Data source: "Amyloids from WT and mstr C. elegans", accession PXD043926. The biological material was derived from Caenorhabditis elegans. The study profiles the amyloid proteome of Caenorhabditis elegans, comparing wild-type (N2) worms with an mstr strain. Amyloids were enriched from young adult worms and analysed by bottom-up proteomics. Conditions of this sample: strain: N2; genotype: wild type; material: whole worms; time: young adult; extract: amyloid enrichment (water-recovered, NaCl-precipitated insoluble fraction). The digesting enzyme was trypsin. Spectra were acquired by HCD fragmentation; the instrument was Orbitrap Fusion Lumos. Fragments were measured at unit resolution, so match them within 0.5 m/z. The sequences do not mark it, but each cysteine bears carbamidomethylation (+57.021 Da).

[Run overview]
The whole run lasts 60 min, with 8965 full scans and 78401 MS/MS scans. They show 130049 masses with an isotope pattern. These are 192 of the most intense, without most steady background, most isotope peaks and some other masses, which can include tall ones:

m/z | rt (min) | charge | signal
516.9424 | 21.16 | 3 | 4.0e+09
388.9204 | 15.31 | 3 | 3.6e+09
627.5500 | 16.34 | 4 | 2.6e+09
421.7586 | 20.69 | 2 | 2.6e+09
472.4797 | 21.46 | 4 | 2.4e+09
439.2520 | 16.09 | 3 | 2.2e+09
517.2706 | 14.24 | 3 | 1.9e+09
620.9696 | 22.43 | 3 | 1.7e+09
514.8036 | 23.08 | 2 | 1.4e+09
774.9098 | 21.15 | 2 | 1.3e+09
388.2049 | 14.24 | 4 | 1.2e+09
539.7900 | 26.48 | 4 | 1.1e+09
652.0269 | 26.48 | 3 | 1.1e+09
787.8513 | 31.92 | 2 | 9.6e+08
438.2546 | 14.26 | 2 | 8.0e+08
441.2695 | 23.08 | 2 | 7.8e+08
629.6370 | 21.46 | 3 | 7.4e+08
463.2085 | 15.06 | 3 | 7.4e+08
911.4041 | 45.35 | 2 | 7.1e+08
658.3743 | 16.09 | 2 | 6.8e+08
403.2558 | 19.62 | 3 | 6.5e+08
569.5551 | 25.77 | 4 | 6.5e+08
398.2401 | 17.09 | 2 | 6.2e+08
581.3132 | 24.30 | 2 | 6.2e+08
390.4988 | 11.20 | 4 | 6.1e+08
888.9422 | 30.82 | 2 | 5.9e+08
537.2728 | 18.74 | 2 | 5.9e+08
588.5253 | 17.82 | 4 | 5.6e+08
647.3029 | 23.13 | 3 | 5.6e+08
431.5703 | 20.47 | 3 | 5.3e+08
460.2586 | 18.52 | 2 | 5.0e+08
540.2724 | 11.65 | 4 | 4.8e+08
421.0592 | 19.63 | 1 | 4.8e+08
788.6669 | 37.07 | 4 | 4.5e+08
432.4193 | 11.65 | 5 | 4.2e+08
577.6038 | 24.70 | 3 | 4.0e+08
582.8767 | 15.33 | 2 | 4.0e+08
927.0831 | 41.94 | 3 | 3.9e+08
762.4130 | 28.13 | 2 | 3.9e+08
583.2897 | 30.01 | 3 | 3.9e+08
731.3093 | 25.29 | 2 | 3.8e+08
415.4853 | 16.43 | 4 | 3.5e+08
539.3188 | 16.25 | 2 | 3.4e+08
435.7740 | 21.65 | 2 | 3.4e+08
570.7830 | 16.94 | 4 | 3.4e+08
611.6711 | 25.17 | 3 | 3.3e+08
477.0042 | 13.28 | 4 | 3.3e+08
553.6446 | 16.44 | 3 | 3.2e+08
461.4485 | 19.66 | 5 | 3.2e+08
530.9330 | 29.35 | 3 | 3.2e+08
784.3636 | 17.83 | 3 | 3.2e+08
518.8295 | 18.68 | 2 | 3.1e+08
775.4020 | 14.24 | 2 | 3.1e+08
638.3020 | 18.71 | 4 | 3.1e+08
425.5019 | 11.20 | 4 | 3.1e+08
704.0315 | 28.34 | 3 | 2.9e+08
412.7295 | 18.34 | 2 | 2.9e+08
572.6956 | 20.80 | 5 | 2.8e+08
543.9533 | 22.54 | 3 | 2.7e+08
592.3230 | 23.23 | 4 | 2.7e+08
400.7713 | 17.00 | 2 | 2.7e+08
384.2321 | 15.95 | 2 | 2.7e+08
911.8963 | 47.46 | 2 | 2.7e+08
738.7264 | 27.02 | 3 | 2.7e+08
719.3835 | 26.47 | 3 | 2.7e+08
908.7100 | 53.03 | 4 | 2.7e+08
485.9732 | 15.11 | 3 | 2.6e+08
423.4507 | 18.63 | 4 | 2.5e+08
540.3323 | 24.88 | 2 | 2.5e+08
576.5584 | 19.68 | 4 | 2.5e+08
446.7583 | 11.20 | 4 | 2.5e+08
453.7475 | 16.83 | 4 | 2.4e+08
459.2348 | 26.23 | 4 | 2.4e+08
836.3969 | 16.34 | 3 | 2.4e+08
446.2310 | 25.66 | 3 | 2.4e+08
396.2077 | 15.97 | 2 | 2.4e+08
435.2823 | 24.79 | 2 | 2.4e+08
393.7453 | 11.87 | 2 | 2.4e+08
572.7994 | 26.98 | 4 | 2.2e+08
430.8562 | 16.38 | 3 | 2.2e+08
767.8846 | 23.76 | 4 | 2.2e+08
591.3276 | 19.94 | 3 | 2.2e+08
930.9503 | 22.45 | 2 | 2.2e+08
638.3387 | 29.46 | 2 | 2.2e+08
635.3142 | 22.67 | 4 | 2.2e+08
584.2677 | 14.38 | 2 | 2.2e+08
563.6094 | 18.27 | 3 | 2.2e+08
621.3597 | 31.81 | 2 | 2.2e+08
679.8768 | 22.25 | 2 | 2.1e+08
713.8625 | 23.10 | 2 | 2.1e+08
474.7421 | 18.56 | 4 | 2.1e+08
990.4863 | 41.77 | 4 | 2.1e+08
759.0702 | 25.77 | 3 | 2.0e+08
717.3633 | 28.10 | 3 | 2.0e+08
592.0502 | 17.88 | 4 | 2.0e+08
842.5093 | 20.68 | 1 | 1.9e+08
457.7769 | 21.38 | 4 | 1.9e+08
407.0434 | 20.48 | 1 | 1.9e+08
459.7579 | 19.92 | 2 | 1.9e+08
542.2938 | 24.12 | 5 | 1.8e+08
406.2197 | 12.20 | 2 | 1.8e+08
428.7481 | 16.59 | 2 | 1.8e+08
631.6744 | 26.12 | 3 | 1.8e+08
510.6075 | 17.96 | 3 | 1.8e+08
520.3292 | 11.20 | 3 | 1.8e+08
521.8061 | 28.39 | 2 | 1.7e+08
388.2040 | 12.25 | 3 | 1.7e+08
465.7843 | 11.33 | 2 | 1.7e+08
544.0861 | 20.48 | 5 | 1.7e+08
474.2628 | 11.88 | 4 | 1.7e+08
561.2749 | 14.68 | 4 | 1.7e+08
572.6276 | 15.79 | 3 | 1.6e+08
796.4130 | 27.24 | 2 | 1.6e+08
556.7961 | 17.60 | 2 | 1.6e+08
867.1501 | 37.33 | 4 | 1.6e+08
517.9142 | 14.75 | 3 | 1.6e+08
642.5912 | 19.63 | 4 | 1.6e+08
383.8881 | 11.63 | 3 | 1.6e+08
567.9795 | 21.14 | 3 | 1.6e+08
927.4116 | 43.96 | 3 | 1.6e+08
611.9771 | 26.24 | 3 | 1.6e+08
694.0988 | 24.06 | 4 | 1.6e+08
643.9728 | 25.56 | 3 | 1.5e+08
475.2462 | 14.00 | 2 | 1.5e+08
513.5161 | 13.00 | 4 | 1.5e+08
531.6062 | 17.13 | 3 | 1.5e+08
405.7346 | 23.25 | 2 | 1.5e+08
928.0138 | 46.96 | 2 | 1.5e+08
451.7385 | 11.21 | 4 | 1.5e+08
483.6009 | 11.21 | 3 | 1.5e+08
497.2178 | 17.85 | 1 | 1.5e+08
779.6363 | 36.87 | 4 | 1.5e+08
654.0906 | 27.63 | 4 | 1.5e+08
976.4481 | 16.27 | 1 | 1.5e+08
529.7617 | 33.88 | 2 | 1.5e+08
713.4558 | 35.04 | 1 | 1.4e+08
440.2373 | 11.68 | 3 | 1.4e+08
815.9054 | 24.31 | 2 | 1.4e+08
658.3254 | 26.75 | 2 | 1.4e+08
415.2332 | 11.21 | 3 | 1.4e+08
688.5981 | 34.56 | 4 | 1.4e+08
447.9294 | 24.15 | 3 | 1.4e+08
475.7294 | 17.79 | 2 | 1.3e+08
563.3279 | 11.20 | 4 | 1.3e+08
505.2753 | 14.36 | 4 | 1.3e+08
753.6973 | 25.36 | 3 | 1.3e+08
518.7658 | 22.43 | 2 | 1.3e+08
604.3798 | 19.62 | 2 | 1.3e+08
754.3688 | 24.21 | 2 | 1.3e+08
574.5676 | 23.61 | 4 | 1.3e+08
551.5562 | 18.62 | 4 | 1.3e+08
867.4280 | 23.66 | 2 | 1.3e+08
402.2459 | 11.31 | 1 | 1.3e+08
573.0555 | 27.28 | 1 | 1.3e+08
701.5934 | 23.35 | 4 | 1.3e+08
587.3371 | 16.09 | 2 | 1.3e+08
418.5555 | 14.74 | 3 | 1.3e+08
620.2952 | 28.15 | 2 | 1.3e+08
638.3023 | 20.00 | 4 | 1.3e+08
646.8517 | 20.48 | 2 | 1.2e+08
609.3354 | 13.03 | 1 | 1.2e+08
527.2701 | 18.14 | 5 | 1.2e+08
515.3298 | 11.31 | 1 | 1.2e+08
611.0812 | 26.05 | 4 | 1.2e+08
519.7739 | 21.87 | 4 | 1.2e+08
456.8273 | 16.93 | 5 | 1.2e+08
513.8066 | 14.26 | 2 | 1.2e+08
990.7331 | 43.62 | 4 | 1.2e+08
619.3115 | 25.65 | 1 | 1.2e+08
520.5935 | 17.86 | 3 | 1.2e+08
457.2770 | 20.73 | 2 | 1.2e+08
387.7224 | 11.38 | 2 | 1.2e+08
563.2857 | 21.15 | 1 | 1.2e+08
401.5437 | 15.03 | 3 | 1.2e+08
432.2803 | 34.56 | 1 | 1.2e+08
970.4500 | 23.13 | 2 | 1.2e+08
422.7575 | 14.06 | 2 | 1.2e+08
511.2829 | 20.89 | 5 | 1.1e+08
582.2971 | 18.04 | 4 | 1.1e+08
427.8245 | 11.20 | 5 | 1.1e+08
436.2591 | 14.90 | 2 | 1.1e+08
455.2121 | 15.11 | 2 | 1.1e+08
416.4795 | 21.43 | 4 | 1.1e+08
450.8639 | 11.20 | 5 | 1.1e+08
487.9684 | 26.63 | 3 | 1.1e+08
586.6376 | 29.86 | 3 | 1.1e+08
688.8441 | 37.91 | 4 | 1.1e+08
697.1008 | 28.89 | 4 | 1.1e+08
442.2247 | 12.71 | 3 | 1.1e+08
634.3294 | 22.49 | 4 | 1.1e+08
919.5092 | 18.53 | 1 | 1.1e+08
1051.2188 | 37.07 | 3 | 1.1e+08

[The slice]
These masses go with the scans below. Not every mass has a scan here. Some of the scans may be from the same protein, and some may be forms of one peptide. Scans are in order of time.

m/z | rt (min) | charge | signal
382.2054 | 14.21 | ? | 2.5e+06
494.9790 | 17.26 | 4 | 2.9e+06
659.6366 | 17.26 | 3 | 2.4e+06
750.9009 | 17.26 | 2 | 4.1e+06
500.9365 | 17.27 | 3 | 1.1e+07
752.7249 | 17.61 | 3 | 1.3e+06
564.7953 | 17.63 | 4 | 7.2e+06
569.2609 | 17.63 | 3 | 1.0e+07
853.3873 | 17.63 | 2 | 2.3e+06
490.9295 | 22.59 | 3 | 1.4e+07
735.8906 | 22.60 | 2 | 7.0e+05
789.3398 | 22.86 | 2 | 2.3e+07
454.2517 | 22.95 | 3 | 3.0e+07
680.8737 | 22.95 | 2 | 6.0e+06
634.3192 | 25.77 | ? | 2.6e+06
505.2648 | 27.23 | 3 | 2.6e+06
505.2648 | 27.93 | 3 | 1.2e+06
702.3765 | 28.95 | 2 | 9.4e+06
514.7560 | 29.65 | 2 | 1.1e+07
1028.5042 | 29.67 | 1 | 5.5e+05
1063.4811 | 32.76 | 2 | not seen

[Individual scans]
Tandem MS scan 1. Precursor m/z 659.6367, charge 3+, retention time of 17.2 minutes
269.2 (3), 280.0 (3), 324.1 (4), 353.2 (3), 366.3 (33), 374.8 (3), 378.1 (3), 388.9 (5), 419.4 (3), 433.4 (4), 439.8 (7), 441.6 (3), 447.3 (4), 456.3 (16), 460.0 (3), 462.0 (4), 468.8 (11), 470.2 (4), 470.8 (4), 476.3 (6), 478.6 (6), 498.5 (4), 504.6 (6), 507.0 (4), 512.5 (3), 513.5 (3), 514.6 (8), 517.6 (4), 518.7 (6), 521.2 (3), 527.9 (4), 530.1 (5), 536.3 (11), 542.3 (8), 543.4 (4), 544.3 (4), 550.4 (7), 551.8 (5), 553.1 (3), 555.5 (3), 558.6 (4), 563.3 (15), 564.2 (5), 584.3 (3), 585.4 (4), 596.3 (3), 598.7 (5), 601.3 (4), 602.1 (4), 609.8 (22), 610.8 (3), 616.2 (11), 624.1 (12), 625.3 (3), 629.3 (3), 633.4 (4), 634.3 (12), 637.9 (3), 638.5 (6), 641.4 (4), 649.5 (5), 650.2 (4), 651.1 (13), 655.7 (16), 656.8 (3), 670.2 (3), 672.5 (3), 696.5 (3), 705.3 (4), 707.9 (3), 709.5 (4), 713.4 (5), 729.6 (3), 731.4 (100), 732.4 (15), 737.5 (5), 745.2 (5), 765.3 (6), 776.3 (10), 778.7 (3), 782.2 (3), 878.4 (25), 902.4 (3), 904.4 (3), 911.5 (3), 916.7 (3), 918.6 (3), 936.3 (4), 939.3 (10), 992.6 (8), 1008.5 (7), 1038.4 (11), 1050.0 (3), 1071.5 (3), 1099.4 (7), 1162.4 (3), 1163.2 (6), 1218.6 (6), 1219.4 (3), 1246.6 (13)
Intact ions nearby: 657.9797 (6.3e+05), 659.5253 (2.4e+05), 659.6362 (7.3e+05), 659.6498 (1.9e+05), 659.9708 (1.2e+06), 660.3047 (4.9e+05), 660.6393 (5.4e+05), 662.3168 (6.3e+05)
Fragment matches: 476.3 [y6] | 563.3 [y7] | 634.3 [y8] | 731.4 [y9] | 366.3 [y9++] | 878.4 [y10] | 1038.4 [y11] | 705.3 [b6] | 776.3 [b7] | 939.3 [b8] | 1099.4 [b9] | 1246.6 [b10] | 624.1 [b10++] | 564.2 [y7 isotope] | 732.4 [y9 isotope]
Best hit: DRKSMSAYCFPASGGSGAK - 99%

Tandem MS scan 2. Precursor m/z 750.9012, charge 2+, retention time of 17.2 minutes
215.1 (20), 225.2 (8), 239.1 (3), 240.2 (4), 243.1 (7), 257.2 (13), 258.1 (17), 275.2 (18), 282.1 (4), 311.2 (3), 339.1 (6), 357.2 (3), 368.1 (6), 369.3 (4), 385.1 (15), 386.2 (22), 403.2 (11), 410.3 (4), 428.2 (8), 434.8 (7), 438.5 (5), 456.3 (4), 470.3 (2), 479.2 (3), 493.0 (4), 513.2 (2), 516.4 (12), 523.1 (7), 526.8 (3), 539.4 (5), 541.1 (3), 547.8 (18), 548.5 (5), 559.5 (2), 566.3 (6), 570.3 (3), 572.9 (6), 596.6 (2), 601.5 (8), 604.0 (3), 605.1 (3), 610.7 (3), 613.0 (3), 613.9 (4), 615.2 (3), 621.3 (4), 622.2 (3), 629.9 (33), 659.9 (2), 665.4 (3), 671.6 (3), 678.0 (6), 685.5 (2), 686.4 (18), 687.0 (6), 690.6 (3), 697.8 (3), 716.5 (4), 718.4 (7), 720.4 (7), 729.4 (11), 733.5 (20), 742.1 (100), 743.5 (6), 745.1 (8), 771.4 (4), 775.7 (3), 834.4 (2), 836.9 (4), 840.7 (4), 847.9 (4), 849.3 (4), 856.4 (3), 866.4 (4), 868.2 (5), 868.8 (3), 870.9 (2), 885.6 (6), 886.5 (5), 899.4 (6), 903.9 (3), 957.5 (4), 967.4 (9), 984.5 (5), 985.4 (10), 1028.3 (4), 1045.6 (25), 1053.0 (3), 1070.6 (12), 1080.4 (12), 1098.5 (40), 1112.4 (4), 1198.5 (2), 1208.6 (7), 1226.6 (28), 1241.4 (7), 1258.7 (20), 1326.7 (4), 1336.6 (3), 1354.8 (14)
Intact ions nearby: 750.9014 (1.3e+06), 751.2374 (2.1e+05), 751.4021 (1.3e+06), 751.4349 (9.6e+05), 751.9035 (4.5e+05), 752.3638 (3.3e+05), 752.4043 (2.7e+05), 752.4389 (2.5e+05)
Fragment matches: 275.2 [y2] | 403.2 [y3] | 516.4 [y4] | 771.4 [y6] | 885.6 [y7] | 1045.6 [y8] | 601.5 [y10++] | 1258.7 [y11] | 629.9 [y11++] | 686.4 [y12++] | 243.1 [b2] | 357.2 [b4] | 456.3 [b5] | 985.4 [b9] | 1098.5 [b10] | 1226.6 [b11] | 1354.8 [b12] | 257.2 [y2-H2O] | 258.1 [y2-NH3] | 385.1 [y3-H2O] | 225.2 [b2-H2O] | 282.1 [b3-H2O] | 339.1 [b4-H2O] | 967.4 [b9-H2O] | 1080.4 [b10-H2O] | 1208.6 [b11-H2O] | 1336.6 [b12-H2O] | 215.1 [a2] | 428.2 [a5] | 1070.6 [a10] | 386.2 [y6++ or y3-NH3] | 742.1 [precursor-H2O++]
Best hit: ELGGVCNRVIQQK - 99%

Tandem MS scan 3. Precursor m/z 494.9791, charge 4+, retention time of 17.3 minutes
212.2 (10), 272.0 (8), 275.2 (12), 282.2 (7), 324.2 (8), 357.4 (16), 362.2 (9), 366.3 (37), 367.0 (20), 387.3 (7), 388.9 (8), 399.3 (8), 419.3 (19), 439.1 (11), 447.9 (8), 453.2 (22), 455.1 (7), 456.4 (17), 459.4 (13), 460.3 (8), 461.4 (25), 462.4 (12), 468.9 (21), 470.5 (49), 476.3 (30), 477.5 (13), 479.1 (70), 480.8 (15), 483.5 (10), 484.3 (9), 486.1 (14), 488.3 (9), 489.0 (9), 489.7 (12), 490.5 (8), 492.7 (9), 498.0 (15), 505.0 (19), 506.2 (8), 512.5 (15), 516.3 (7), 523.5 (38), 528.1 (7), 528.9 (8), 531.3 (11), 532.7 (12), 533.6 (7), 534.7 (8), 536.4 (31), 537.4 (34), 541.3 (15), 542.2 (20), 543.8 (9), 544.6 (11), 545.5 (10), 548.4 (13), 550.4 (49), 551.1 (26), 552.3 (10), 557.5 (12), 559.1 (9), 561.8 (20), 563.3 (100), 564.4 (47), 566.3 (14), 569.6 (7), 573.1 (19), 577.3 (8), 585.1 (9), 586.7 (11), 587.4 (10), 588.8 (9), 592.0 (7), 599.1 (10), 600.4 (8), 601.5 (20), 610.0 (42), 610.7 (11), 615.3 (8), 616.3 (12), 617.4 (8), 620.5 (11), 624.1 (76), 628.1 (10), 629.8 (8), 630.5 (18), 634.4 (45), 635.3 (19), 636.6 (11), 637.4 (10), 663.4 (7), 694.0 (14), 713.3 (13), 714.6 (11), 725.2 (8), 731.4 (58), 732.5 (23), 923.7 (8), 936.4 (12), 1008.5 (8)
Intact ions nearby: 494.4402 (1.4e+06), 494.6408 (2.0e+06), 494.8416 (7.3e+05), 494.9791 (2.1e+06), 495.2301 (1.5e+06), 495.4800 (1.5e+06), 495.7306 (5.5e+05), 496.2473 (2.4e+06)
Same neutral mass as scan 1, at another charge and at about the same time. The peaks in common include that scan's b10++, y6, y7, y8, y9 and y9++.
Fragment matches: 275.2 [y3] | 362.2 [y4] | 419.3 [y5] | 476.3 [y6] | 563.3 [y7] | 282.2 [y7++] | 634.4 [y8] | 731.4 [y9] | 366.3 [y9++] | 569.6 [y17+++] | 272.0 [b2] | 388.9 [b7++] | 470.5 [b8++] | 550.4 [b9++] | 624.1 [b10++] | 663.4 [b11-H2O++] | 564.4 [y7 isotope] | 635.3 [y8 isotope] | 732.5 [y9 isotope]
Best hit: DRKSMSAYCFPASGGSGAK - 99%

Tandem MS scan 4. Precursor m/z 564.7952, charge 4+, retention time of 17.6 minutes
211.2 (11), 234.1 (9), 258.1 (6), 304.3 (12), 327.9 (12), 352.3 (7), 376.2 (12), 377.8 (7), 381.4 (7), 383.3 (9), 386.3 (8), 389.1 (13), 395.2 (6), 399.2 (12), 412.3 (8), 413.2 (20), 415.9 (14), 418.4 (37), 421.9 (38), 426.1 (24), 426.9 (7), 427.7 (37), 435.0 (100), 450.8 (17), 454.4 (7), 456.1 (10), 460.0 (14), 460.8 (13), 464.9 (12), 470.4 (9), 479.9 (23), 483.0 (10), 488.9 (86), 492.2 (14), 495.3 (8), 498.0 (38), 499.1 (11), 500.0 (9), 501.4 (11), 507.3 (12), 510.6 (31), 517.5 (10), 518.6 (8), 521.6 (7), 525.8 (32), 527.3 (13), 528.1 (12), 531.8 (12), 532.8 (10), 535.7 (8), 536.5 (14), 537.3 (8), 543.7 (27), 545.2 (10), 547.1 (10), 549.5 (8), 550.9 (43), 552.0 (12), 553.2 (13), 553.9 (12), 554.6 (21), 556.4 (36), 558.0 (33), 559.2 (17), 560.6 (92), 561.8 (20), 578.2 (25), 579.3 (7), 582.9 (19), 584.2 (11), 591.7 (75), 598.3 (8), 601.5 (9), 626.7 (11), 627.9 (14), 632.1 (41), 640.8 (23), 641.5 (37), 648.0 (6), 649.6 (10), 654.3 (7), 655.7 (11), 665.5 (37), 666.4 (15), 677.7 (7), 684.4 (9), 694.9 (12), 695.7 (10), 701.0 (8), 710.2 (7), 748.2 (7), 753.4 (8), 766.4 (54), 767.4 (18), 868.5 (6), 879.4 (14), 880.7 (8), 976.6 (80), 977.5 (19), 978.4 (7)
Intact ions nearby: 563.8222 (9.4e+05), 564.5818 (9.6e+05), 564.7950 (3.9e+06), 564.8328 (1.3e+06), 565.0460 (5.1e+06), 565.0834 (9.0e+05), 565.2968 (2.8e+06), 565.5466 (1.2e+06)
Fragment matches: 376.2 [y3] | 507.3 [y4] | 578.2 [y5] | 665.5 [y6] | 766.4 [y7] | 879.4 [y8] | 976.6 [y9] | 488.9 [y9++] | 694.9 [y13++] | 399.2 [b3] | 654.3 [b5] | 327.9 [b5++] | 753.4 [b6] | 868.5 [b7] | 435.0 [b7++] | 527.3 [b9++] | 591.7 [b10++] | 640.8 [b11++] | 427.7 [b11+++] | 258.1 [y2-NH3] | 234.1 [a2] | 498.0 [b13+++ or b4] | 579.3 [y5 isotope] | 767.4 [y7 isotope] | 977.5 [y9 isotope]
Best hit: CTHVRVN(deam)GQKVPLTSAMTQK - 90%

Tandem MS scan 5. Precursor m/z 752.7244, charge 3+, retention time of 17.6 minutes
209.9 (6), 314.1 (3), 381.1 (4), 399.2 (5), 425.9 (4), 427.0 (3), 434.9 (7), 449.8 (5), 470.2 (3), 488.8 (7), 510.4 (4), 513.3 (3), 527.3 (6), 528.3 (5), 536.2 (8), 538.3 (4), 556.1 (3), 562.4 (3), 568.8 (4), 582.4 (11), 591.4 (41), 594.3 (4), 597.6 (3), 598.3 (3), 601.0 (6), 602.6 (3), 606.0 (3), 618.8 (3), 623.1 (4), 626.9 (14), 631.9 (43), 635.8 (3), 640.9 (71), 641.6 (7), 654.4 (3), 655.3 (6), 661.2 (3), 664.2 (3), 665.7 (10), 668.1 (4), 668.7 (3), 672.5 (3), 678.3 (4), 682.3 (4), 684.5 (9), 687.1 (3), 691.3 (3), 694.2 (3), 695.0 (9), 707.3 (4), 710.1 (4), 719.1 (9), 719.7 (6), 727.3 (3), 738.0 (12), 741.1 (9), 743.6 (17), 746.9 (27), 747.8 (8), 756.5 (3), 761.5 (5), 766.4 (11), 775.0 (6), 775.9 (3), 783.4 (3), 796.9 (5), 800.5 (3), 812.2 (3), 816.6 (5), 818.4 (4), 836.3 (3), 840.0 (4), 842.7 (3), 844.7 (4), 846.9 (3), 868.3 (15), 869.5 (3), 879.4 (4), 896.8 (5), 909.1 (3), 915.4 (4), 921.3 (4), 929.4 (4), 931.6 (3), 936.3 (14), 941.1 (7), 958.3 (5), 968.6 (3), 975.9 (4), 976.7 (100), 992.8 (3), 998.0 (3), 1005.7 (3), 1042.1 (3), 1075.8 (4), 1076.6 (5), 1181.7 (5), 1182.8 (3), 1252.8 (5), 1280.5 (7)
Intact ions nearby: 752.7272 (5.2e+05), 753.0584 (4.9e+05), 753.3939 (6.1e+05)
Same neutral mass as scan 4, at another charge and at about the same time. Shared peaks include scan 4's b3, b5, b7, b10++, b11++, y7, y9 and y13++.
Fragment matches: 766.4 [y7] | 976.7 [y9] | 695.0 [y13++] | 399.2 [b3] | 654.4 [b5] | 868.3 [b7] | 1181.7 [b10] | 591.4 [b10++] | 640.9 [b11++] | 743.6 [y14-H2O++] | 582.4 [b10-H2O++] | 631.9 [b11-H2O++] | 746.9 [precursor-H2O+++] | 869.5 [b7 isotope] | 1182.8 [b10 isotope]
Best hit: CTHVRVN(deam)GQKVPLTSAMTQK - 90%

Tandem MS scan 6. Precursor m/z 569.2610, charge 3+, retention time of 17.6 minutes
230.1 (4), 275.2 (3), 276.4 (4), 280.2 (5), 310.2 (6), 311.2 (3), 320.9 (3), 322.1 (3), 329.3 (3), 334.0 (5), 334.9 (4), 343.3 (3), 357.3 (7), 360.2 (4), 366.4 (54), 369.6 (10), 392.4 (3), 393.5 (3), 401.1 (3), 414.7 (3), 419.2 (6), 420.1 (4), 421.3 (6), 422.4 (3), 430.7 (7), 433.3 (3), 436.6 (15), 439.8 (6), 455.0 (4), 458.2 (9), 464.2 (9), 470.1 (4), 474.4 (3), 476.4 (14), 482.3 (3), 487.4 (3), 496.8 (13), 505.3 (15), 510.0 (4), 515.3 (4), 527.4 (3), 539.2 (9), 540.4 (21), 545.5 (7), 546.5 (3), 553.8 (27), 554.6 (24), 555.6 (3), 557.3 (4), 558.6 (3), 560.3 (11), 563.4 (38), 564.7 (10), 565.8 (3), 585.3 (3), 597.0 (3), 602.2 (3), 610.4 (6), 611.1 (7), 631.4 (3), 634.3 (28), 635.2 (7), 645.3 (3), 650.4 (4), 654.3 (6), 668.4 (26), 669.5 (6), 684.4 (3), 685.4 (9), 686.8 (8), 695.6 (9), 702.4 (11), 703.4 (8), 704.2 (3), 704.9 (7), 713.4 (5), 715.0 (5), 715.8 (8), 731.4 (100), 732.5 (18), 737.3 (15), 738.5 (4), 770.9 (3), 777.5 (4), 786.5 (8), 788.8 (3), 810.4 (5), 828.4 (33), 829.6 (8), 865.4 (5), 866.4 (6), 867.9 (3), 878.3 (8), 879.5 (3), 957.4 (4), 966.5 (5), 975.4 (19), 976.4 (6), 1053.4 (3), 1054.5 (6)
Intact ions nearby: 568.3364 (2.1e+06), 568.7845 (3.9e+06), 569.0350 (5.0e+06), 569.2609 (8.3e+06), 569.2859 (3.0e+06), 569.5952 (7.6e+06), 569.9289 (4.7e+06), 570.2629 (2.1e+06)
Relative to scan 3, this peptide measures about 271.13 Da lighter. Shared peaks include that scan's y3, y5, y6, y8, y9 and y9++.
Fragment matches: 275.2 [y3] | 419.2 [y5] | 476.4 [y6] | 634.3 [y8] | 731.4 [y9] | 366.4 [y9++] | 439.8 [y10++] | 505.3 [b5] | 668.4 [b6] | 828.4 [b7] | 975.4 [b8] | 650.4 [b6-H2O] | 810.4 [b7-H2O] | 635.2 [y8 isotope] | 669.5 [b6 isotope] | 732.5 [y9 isotope] | 829.6 [b7 isotope] | 976.4 [b8 isotope]
Best hit: KSMSAYCFPASGGSGAK - 99%

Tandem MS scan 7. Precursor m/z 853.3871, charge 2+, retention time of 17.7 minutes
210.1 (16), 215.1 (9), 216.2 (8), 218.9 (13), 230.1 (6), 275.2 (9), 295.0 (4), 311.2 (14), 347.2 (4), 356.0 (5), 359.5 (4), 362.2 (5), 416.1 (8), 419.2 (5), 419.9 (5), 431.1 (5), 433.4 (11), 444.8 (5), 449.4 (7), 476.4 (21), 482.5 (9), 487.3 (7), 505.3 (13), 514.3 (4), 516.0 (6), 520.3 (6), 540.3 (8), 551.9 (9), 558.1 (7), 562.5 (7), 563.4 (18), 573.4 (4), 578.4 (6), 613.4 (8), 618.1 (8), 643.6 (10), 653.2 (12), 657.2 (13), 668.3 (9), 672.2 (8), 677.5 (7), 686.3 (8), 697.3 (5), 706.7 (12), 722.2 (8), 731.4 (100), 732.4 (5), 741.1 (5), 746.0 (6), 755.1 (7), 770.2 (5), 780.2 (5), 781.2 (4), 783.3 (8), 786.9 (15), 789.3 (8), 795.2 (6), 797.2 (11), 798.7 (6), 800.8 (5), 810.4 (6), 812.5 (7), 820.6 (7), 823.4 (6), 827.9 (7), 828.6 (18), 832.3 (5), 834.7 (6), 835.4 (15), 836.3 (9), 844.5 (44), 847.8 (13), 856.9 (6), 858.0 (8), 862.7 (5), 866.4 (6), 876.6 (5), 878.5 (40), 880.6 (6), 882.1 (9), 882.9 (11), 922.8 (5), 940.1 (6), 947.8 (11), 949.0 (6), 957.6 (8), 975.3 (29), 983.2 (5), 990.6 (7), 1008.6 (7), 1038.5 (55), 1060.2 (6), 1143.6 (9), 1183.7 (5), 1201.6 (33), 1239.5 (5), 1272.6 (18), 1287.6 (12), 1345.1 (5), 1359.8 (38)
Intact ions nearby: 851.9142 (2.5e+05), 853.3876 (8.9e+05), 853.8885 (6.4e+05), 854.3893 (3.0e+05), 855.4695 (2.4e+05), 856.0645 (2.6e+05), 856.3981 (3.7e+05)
Same neutral mass as scan 6, at another charge and at about the same time. The peaks in common include scan 6's b5, b6, b8, y3, y5, y6 and y9.
Fragment matches: 275.2 [y3] | 362.2 [y4] | 419.2 [y5] | 476.4 [y6] | 563.4 [y7] | 731.4 [y9] | 878.5 [y10] | 1038.5 [y11] | 1201.6 [y12] | 1272.6 [y13] | 1359.8 [y14] | 746.0 [y15++] | 216.2 [b2] | 347.2 [b3] | 505.3 [b5] | 668.3 [b6] | 975.3 [b8] | 1143.6 [b10] | 1287.6 [b12] | 1183.7 [y12-H2O] | 487.3 [b5-H2O] | 810.4 [b7-H2O] | 844.5 [precursor-H2O++] | 732.4 [y9 isotope]
Best hit: KSMSAYCFPASGGSGAK - 99%

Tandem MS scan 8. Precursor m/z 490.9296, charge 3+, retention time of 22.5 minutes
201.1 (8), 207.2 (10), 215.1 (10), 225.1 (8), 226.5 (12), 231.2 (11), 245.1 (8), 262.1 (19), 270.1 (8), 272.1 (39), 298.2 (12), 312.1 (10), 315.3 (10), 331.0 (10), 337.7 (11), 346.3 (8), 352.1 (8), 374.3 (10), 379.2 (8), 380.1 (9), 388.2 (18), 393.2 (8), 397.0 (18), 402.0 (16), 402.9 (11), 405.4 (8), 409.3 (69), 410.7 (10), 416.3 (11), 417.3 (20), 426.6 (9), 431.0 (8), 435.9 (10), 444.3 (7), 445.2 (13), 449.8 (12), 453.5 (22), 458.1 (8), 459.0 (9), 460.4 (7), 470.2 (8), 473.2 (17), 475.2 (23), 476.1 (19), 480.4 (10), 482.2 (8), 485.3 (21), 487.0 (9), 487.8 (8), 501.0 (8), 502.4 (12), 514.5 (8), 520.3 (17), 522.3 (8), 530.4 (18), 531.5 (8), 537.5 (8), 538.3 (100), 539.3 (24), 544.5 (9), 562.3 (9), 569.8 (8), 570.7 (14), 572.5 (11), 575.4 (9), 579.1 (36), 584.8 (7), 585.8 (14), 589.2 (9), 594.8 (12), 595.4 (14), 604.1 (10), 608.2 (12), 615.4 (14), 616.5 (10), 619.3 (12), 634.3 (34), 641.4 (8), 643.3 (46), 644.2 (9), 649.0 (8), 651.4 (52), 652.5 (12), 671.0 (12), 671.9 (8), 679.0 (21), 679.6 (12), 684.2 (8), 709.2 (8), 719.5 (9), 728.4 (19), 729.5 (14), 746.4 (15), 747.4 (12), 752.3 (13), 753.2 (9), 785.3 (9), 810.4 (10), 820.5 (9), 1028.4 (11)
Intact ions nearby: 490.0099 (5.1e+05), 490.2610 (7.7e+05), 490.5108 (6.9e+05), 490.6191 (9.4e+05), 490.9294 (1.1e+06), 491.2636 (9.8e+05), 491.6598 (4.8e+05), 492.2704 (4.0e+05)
Fragment matches: 262.1 [y2] | 409.3 [y3] | 538.3 [y4] | 651.4 [y5] | 752.3 [y6] | 1028.4 [y8] | 579.1 [y9++] | 643.3 [y10++] | 315.3 [b2] | 719.5 [b5] | 820.5 [b6] | 410.7 [b6++] | 649.0 [b10++] | 485.3 [precursor-H2O+++] | 539.3 [y4 isotope] | 652.5 [y5 isotope] | 753.2 [y6 isotope]
Best hit: WKKEFTLEFSR - 99%

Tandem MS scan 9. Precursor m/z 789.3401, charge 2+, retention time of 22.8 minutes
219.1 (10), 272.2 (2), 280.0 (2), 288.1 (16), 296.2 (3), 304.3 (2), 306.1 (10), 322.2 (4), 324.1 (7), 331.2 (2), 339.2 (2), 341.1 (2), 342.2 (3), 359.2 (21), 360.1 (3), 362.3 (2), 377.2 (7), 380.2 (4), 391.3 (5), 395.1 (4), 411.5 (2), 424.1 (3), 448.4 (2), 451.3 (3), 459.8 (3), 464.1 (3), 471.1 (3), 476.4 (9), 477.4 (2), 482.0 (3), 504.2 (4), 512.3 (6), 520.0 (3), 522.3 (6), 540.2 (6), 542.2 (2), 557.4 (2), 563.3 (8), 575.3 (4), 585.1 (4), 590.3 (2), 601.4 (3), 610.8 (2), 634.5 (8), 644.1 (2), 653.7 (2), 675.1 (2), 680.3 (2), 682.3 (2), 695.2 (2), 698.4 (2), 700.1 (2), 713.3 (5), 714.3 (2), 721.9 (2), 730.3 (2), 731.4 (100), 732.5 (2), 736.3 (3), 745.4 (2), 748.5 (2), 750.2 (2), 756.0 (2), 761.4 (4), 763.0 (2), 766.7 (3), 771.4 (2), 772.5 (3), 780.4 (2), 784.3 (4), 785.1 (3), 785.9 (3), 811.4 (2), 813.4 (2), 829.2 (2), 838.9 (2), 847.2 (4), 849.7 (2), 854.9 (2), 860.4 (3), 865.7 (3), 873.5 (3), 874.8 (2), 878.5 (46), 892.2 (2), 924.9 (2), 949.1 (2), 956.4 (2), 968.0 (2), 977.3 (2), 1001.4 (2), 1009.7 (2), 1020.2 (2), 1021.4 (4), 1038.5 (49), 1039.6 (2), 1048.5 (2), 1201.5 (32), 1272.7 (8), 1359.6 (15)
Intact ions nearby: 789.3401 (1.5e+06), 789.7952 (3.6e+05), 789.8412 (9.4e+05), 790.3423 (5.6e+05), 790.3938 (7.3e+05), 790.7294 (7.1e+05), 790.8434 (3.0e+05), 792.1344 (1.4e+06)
Against scan 7, the neutral mass is about 128.09 Da lighter. Recurring here: that scan's y6, y7, y9, y10, y11, y12, y13 and y14. Moved by the same mass: scan 7's b3 to 219.1 (b2 here), b5 to 377.2 (b4 here), b6 to 540.2 (b5 here).
Fragment matches: 362.3 [y4] | 476.4 [y6] | 563.3 [y7] | 731.4 [y9] | 878.5 [y10] | 1038.5 [y11] | 1201.5 [y12] | 1272.7 [y13] | 1359.6 [y14] | 219.1 [b2] | 306.1 [b3] | 377.2 [b4] | 540.2 [b5] | 713.3 [y9-H2O] | 860.4 [y10-H2O] | 288.1 [b3-H2O] | 359.2 [b4-H2O] | 522.3 [b5-H2O] | 682.3 [b6-H2O] | 512.3 [a5] | 360.1 [b4-H2O isotope] | 477.4 [y6 isotope] | 732.5 [y9 isotope] | 1039.6 [y11 isotope]
Best hit: SMSAYCFPASGGSGAK - 99%

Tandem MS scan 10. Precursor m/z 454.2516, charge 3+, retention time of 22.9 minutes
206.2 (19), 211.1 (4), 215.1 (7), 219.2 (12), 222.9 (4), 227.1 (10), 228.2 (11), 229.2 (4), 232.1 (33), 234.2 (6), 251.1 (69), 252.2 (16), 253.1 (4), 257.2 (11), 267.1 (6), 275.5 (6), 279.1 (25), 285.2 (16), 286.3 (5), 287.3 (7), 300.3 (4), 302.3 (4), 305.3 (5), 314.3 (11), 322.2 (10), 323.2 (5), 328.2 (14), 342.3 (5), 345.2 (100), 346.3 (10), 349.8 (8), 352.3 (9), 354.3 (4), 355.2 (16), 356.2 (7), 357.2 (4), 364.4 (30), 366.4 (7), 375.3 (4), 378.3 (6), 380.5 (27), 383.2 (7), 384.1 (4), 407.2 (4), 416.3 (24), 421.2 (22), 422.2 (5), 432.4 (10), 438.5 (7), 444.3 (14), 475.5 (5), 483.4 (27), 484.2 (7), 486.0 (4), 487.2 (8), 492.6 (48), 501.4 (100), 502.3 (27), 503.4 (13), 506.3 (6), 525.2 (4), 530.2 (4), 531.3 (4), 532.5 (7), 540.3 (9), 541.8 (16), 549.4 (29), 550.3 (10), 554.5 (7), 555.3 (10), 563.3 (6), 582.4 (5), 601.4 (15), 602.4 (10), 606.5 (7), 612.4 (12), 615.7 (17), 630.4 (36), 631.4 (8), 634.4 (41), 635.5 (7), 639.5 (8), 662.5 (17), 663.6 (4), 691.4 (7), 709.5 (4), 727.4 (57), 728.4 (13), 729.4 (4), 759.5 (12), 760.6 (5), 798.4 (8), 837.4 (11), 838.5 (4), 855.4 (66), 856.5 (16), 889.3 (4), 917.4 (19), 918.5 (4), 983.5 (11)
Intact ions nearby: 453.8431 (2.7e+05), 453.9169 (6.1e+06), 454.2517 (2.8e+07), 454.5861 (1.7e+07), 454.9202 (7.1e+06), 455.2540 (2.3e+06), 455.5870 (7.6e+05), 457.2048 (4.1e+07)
Fragment matches: 232.1 [y2] | 345.2 [y3] | 444.3 [y4] | 501.4 [y5] | 630.4 [y6] | 727.4 [y7] | 364.4 [y7++] | 855.4 [y9] | 983.5 [y10] | 492.6 [y10++] | 541.8 [y11++] | 615.7 [y12++] | 279.1 [b2] | 378.3 [b3] | 506.3 [b4] | 563.3 [b5] | 634.4 [b6] | 366.4 [b7++] | 917.4 [b9] | 215.1 [y2-NH3] | 328.2 [y3-NH3] | 837.4 [y9-H2O] | 251.1 [a2] | 483.4 [y10-H2O++ or y5-H2O] | 502.3 [y5 isotope] | 631.4 [y6 isotope] | 635.5 [b6 isotope] | 728.4 [y7 isotope] | 856.5 [y9 isotope] | 918.5 [b9 isotope]
Best hit: MFVKGAPEGVLGR - 99%

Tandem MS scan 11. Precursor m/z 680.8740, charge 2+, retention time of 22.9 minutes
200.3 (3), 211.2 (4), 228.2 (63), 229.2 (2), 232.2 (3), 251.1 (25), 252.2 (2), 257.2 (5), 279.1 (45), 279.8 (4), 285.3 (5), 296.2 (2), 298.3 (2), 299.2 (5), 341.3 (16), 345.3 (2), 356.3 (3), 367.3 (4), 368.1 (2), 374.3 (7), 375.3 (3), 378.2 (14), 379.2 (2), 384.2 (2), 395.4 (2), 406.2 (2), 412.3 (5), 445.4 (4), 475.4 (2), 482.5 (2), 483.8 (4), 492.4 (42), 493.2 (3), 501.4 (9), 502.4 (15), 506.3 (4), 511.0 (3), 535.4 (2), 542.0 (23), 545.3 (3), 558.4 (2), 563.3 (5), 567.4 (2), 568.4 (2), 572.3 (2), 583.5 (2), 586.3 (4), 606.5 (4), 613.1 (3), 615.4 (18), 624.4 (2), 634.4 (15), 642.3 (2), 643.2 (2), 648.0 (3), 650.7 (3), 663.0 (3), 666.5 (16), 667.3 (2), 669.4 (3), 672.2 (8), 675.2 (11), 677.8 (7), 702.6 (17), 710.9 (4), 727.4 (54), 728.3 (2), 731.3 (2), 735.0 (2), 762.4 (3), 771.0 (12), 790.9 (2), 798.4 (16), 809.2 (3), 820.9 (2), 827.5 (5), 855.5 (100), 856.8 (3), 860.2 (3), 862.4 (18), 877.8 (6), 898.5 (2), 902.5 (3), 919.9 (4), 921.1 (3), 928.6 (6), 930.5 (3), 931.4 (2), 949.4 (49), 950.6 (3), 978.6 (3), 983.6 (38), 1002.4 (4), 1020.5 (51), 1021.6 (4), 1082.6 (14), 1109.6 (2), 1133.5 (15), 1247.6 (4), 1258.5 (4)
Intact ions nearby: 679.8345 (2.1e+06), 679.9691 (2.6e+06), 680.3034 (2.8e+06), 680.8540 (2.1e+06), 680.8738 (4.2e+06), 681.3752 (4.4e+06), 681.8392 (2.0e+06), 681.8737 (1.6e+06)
Same neutral mass as scan 10, at another charge and at about the same time. The peaks in common include that scan's y3, y5, y7, y9, y10, y10++, y11++ and y12++.
Fragment matches: 232.2 [y2] | 345.3 [y3] | 501.4 [y5] | 727.4 [y7] | 798.4 [y8] | 855.5 [y9] | 983.6 [y10] | 492.4 [y10++] | 1082.6 [y11] | 542.0 [y11++] | 615.4 [y12++] | 279.1 [b2] | 378.2 [b3] | 506.3 [b4] | 563.3 [b5] | 634.4 [b6] | 731.3 [b7] | 545.3 [b5-H2O] | 251.1 [a2] | 535.4 [a5] | 379.2 [b3 isotope] | 728.3 [y7 isotope]
Best hit: MFVKGAPEGVLGR - 99%

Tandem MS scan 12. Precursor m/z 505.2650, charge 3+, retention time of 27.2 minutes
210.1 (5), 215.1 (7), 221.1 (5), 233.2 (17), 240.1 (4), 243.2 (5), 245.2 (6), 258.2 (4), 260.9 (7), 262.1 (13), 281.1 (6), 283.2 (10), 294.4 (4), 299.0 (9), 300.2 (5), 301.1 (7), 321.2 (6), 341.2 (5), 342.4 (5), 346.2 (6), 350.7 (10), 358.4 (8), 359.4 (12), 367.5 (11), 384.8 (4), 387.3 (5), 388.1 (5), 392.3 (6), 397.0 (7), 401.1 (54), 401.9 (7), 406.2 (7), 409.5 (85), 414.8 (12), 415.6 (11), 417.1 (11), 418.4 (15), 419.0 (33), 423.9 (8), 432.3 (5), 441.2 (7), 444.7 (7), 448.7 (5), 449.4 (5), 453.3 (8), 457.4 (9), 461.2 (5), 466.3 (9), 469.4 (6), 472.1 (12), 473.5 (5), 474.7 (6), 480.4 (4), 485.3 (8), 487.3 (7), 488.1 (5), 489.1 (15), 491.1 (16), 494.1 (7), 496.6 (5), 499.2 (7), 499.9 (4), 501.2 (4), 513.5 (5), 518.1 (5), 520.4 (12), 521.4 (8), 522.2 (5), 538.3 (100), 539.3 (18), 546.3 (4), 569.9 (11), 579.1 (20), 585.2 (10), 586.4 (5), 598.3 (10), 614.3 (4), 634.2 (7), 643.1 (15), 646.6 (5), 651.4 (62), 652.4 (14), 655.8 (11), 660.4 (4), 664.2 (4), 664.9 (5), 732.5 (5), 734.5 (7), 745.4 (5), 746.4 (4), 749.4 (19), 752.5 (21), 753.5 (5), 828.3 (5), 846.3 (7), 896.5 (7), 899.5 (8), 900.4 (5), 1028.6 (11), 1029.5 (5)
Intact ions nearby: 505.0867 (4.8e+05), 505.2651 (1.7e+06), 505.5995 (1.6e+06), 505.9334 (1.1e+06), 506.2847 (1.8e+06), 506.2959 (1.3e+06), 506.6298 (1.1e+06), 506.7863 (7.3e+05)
Compared with scan 8, the neutral mass is about 43.01 Da heavier. Shared peaks include that scan's y2, y3, y4, y5, y6, y8 and y9++. Shifted by that mass, divided by the ion's charge: that scan's b6++ to 432.3.
Fragment matches: 262.1 [y2] | 409.5 [y3] | 538.3 [y4] | 651.4 [y5] | 752.5 [y6] | 899.5 [y7] | 1028.6 [y8] | 579.1 [y9++] | 432.3 [b6++] | 489.1 [b7++] | 418.4 [b9+++] | 245.2 [y2-NH3] | 520.4 [y4-H2O] | 569.9 [y9-H2O++] | 341.2 [b2-NH3] | 598.3 [b4-NH3] | 539.3 [y4 isotope] | 652.4 [y5 isotope] | 753.5 [y6 isotope] | 900.4 [y7 isotope] | 1029.5 [y8 isotope]
Best hit: WK(carb)KEFTLEFSR - 85%

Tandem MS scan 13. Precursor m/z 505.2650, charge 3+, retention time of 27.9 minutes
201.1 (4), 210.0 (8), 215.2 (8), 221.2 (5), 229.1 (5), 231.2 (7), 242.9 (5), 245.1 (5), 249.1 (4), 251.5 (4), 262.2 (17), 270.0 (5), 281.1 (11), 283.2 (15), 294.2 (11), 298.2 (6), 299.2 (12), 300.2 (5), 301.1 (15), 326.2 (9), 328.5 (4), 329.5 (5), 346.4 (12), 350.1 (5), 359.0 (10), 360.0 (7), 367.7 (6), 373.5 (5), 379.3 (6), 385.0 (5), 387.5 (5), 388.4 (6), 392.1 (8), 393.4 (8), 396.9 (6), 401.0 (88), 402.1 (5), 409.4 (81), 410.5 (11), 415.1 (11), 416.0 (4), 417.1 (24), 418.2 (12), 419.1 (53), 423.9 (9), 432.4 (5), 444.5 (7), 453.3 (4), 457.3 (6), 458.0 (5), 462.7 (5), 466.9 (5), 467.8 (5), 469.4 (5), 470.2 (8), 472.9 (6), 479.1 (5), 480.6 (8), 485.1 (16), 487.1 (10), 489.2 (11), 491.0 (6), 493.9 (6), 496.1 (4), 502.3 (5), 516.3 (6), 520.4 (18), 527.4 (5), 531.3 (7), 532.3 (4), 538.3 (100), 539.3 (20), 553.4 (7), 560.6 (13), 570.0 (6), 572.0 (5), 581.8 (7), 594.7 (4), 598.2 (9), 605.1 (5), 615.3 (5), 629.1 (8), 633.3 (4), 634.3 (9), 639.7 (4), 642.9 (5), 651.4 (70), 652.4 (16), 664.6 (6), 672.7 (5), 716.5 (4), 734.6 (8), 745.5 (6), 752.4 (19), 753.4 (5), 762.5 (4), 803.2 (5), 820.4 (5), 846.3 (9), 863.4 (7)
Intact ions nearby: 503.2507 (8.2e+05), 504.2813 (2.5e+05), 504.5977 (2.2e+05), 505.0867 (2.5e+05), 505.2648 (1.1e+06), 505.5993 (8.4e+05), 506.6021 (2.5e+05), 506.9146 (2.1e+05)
The same precursor as scan 12. A modification may sit on another residue here, which would move the fragments between the two sites. Shared peaks include scan 12's y2, y3, y4, y5 and y6.
Fragment matches: 262.2 [y2] | 409.4 [y3] | 538.3 [y4] | 651.4 [y5] | 326.2 [y5++] | 752.4 [y6] | 401.0 [y9+++] | 615.3 [b4] | 520.4 [y4-H2O] | 634.3 [y5-NH3] | 410.5 [y3 isotope] | 539.3 [y4 isotope] | 652.4 [y5 isotope] | 753.4 [y6 isotope]
Best hit: WKK(carb)EFTLEFSR - 80% or WK(carb)KEFTLEFSR - 10%
Too few site-determining ions to place the modification firmly.

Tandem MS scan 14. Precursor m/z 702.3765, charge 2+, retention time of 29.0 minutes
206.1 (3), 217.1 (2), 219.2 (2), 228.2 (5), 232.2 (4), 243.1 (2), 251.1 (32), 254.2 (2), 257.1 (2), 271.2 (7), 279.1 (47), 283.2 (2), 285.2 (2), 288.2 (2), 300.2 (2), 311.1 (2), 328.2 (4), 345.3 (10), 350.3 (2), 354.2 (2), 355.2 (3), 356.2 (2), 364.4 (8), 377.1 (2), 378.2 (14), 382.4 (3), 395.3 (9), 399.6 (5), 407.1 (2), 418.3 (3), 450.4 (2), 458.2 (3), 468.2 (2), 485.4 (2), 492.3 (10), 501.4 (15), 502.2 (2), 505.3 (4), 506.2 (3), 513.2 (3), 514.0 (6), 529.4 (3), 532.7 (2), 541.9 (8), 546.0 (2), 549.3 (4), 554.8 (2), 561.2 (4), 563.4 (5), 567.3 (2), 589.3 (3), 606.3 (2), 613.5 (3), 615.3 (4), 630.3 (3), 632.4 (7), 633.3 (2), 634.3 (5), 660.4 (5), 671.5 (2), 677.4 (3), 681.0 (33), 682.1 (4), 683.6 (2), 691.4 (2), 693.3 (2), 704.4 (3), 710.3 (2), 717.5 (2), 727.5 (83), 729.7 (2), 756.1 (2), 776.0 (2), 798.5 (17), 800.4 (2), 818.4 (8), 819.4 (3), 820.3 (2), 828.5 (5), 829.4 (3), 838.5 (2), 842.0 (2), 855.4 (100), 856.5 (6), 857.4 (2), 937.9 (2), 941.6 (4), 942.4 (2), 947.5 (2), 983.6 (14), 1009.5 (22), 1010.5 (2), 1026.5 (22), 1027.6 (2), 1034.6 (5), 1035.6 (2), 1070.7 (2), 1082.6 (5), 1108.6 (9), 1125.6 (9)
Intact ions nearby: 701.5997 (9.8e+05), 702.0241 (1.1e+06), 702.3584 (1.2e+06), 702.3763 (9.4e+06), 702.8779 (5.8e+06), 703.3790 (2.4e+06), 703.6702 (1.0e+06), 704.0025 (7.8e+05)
Relative to scan 11, this peptide measures about 43.00 Da heavier. Shared peaks include scan 11's b2, b3, y2, y3, y5, y7, y8 and y9. Moved by the same mass: that scan's b4 to 549.3, b5 to 606.3, b6 to 677.4, y10 to 1026.5, y11 to 1125.6.
Fragment matches: 232.2 [y2] | 345.3 [y3] | 501.4 [y5] | 630.3 [y6] | 727.5 [y7] | 364.4 [y7++] | 798.5 [y8] | 855.4 [y9] | 1026.5 [y10] | 1125.6 [y11] | 279.1 [b2] | 378.2 [b3] | 549.3 [b4] | 606.3 [b5] | 677.4 [b6] | 328.2 [y3-NH3] | 1009.5 [y10-NH3] | 1108.6 [y11-NH3] | 589.3 [b5-NH3] | 660.4 [b6-NH3] | 251.1 [a2] | 350.3 [a3] | 502.2 [y5 isotope] | 856.5 [y9 isotope] | 1010.5 [y10-NH3 isotope] | 1027.6 [y10 isotope]
Best hit: MFVK(carb)GAPEGVLGR - 90%

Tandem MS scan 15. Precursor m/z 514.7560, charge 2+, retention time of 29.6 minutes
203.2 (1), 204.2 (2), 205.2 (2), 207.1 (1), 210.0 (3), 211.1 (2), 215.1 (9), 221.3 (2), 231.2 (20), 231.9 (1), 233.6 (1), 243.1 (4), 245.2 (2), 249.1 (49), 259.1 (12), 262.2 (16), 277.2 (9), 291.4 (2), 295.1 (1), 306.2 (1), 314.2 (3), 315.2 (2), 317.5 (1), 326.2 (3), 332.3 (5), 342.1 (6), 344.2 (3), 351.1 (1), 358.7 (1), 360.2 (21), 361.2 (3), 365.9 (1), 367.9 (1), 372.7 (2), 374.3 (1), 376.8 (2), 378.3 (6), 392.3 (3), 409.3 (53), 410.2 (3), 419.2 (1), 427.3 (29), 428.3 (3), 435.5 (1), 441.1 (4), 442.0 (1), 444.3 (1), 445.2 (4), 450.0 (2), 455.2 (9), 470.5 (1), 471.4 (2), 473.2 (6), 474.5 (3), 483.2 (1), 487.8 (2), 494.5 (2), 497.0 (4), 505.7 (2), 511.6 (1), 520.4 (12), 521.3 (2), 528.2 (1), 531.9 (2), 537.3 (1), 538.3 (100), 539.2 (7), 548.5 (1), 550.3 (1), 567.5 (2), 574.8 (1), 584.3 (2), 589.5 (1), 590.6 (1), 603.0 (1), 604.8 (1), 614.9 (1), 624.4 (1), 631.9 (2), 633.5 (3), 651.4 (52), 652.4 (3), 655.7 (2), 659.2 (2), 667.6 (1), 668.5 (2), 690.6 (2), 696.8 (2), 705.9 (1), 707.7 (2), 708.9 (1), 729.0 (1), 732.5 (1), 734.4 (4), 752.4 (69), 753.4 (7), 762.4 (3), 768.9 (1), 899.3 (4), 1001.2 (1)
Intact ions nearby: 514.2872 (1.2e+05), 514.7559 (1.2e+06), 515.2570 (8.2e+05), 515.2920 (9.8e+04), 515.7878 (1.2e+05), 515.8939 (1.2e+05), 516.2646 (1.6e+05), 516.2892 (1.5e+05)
Relative to scan 8, the neutral mass is about 442.27 Da lighter. Shared peaks include scan 8's y2, y3, y4, y5 and y6. Moved by the same mass: scan 8's b5 to 277.2 (b2 here), b6 to 378.3 (b3 here).
Fragment matches: 262.2 [y2] | 409.3 [y3] | 538.3 [y4] | 651.4 [y5] | 326.2 [y5++] | 752.4 [y6] | 376.8 [y6++] | 277.2 [b2] | 378.3 [b3] | 245.2 [y2-NH3] | 392.3 [y3-NH3] | 520.4 [y4-H2O] | 633.5 [y5-H2O] | 734.4 [y6-H2O] | 259.1 [b2-H2O] | 360.2 [b3-H2O] | 473.2 [b4-H2O] | 249.1 [a2] | 361.2 [b3-H2O isotope] | 410.2 [y3 isotope] | 539.2 [y4 isotope] | 652.4 [y5 isotope] | 753.4 [y6 isotope]
Best hit: EFTLEFSR - 99%

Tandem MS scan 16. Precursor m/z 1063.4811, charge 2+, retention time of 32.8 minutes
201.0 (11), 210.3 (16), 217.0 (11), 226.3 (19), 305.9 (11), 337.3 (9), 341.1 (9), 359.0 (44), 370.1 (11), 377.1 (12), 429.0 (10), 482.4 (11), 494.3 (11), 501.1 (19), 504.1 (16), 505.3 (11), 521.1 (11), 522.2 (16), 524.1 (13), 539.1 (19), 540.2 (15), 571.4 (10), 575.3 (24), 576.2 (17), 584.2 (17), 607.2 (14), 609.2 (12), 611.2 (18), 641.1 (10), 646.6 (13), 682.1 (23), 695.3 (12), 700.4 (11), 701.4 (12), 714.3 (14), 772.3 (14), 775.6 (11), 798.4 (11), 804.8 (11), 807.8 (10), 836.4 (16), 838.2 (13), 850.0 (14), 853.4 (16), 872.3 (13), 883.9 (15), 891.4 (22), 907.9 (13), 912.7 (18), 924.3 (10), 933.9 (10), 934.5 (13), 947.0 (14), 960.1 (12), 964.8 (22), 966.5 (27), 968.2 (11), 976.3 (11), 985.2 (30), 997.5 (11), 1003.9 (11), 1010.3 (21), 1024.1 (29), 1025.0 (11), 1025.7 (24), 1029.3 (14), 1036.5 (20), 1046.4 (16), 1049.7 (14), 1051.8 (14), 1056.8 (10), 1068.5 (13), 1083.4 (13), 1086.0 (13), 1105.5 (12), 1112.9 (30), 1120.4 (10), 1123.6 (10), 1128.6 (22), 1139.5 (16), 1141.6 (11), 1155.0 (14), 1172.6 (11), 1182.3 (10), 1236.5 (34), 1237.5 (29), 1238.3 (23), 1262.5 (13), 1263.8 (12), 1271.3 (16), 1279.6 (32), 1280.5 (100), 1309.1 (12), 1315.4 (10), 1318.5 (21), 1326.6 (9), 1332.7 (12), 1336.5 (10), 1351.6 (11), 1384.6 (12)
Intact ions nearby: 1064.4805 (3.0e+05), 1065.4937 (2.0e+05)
Fragment matches: 695.3 [y5] | 1279.6 [y13] | 377.1 [b4] | 700.4 [b6] | 201.0 [b2-H2O] | 359.0 [b4-H2O] | 522.2 [b5-H2O] | 682.1 [b6-H2O] | 997.5 [b9-H2O]
Best hit: SMSAYCFPASGGSGAK(carb)MFVK - 35%

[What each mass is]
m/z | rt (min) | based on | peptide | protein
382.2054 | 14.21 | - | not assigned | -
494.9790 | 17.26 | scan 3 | DRKSMSAYCFPASGGSGAK | sca-1
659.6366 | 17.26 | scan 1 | DRKSMSAYCFPASGGSGAK | sca-1
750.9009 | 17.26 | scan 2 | ELGGVCNRVIQQK | sca-1
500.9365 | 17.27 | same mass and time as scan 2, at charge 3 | ELGGVCNRVIQQK | sca-1
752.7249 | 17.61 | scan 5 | CTHVRVN(deam)GQKVPLTSAMTQK | sca-1
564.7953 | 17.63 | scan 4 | CTHVRVN(deam)GQKVPLTSAMTQK | sca-1
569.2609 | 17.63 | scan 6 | KSMSAYCFPASGGSGAK | sca-1
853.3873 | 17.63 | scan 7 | KSMSAYCFPASGGSGAK | sca-1
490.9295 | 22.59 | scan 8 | WKKEFTLEFSR | sca-1
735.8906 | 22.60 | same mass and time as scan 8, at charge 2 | WKKEFTLEFSR | sca-1
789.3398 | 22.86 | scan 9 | SMSAYCFPASGGSGAK | sca-1
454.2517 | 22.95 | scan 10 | MFVKGAPEGVLGR | sca-1
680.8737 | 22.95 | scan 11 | MFVKGAPEGVLGR | sca-1
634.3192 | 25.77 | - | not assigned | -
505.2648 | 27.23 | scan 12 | WK(carb)KEFTLEFSR | sca-1
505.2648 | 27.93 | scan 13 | WKK(carb)EFTLEFSR (site uncertain) | sca-1
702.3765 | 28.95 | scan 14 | MFVK(carb)GAPEGVLGR | sca-1
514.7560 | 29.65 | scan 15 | EFTLEFSR | sca-1
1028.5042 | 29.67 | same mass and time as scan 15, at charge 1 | EFTLEFSR | sca-1
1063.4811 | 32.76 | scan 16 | SMSAYCFPASGGSGAK(carb)MFVK (only a guess) | sca-1, if the peptide is right

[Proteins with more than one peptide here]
- Scans 1, 2, 3, 4, 5, 6, 7, 8, 9, 10, 11, 12, 13, 14 and 15: 8 peptides of Calcium-transporting ATPase (sca-1, G5EEK8). These scans cover residues 470-545 of its 1059 residues. Scan 16 may belong here too.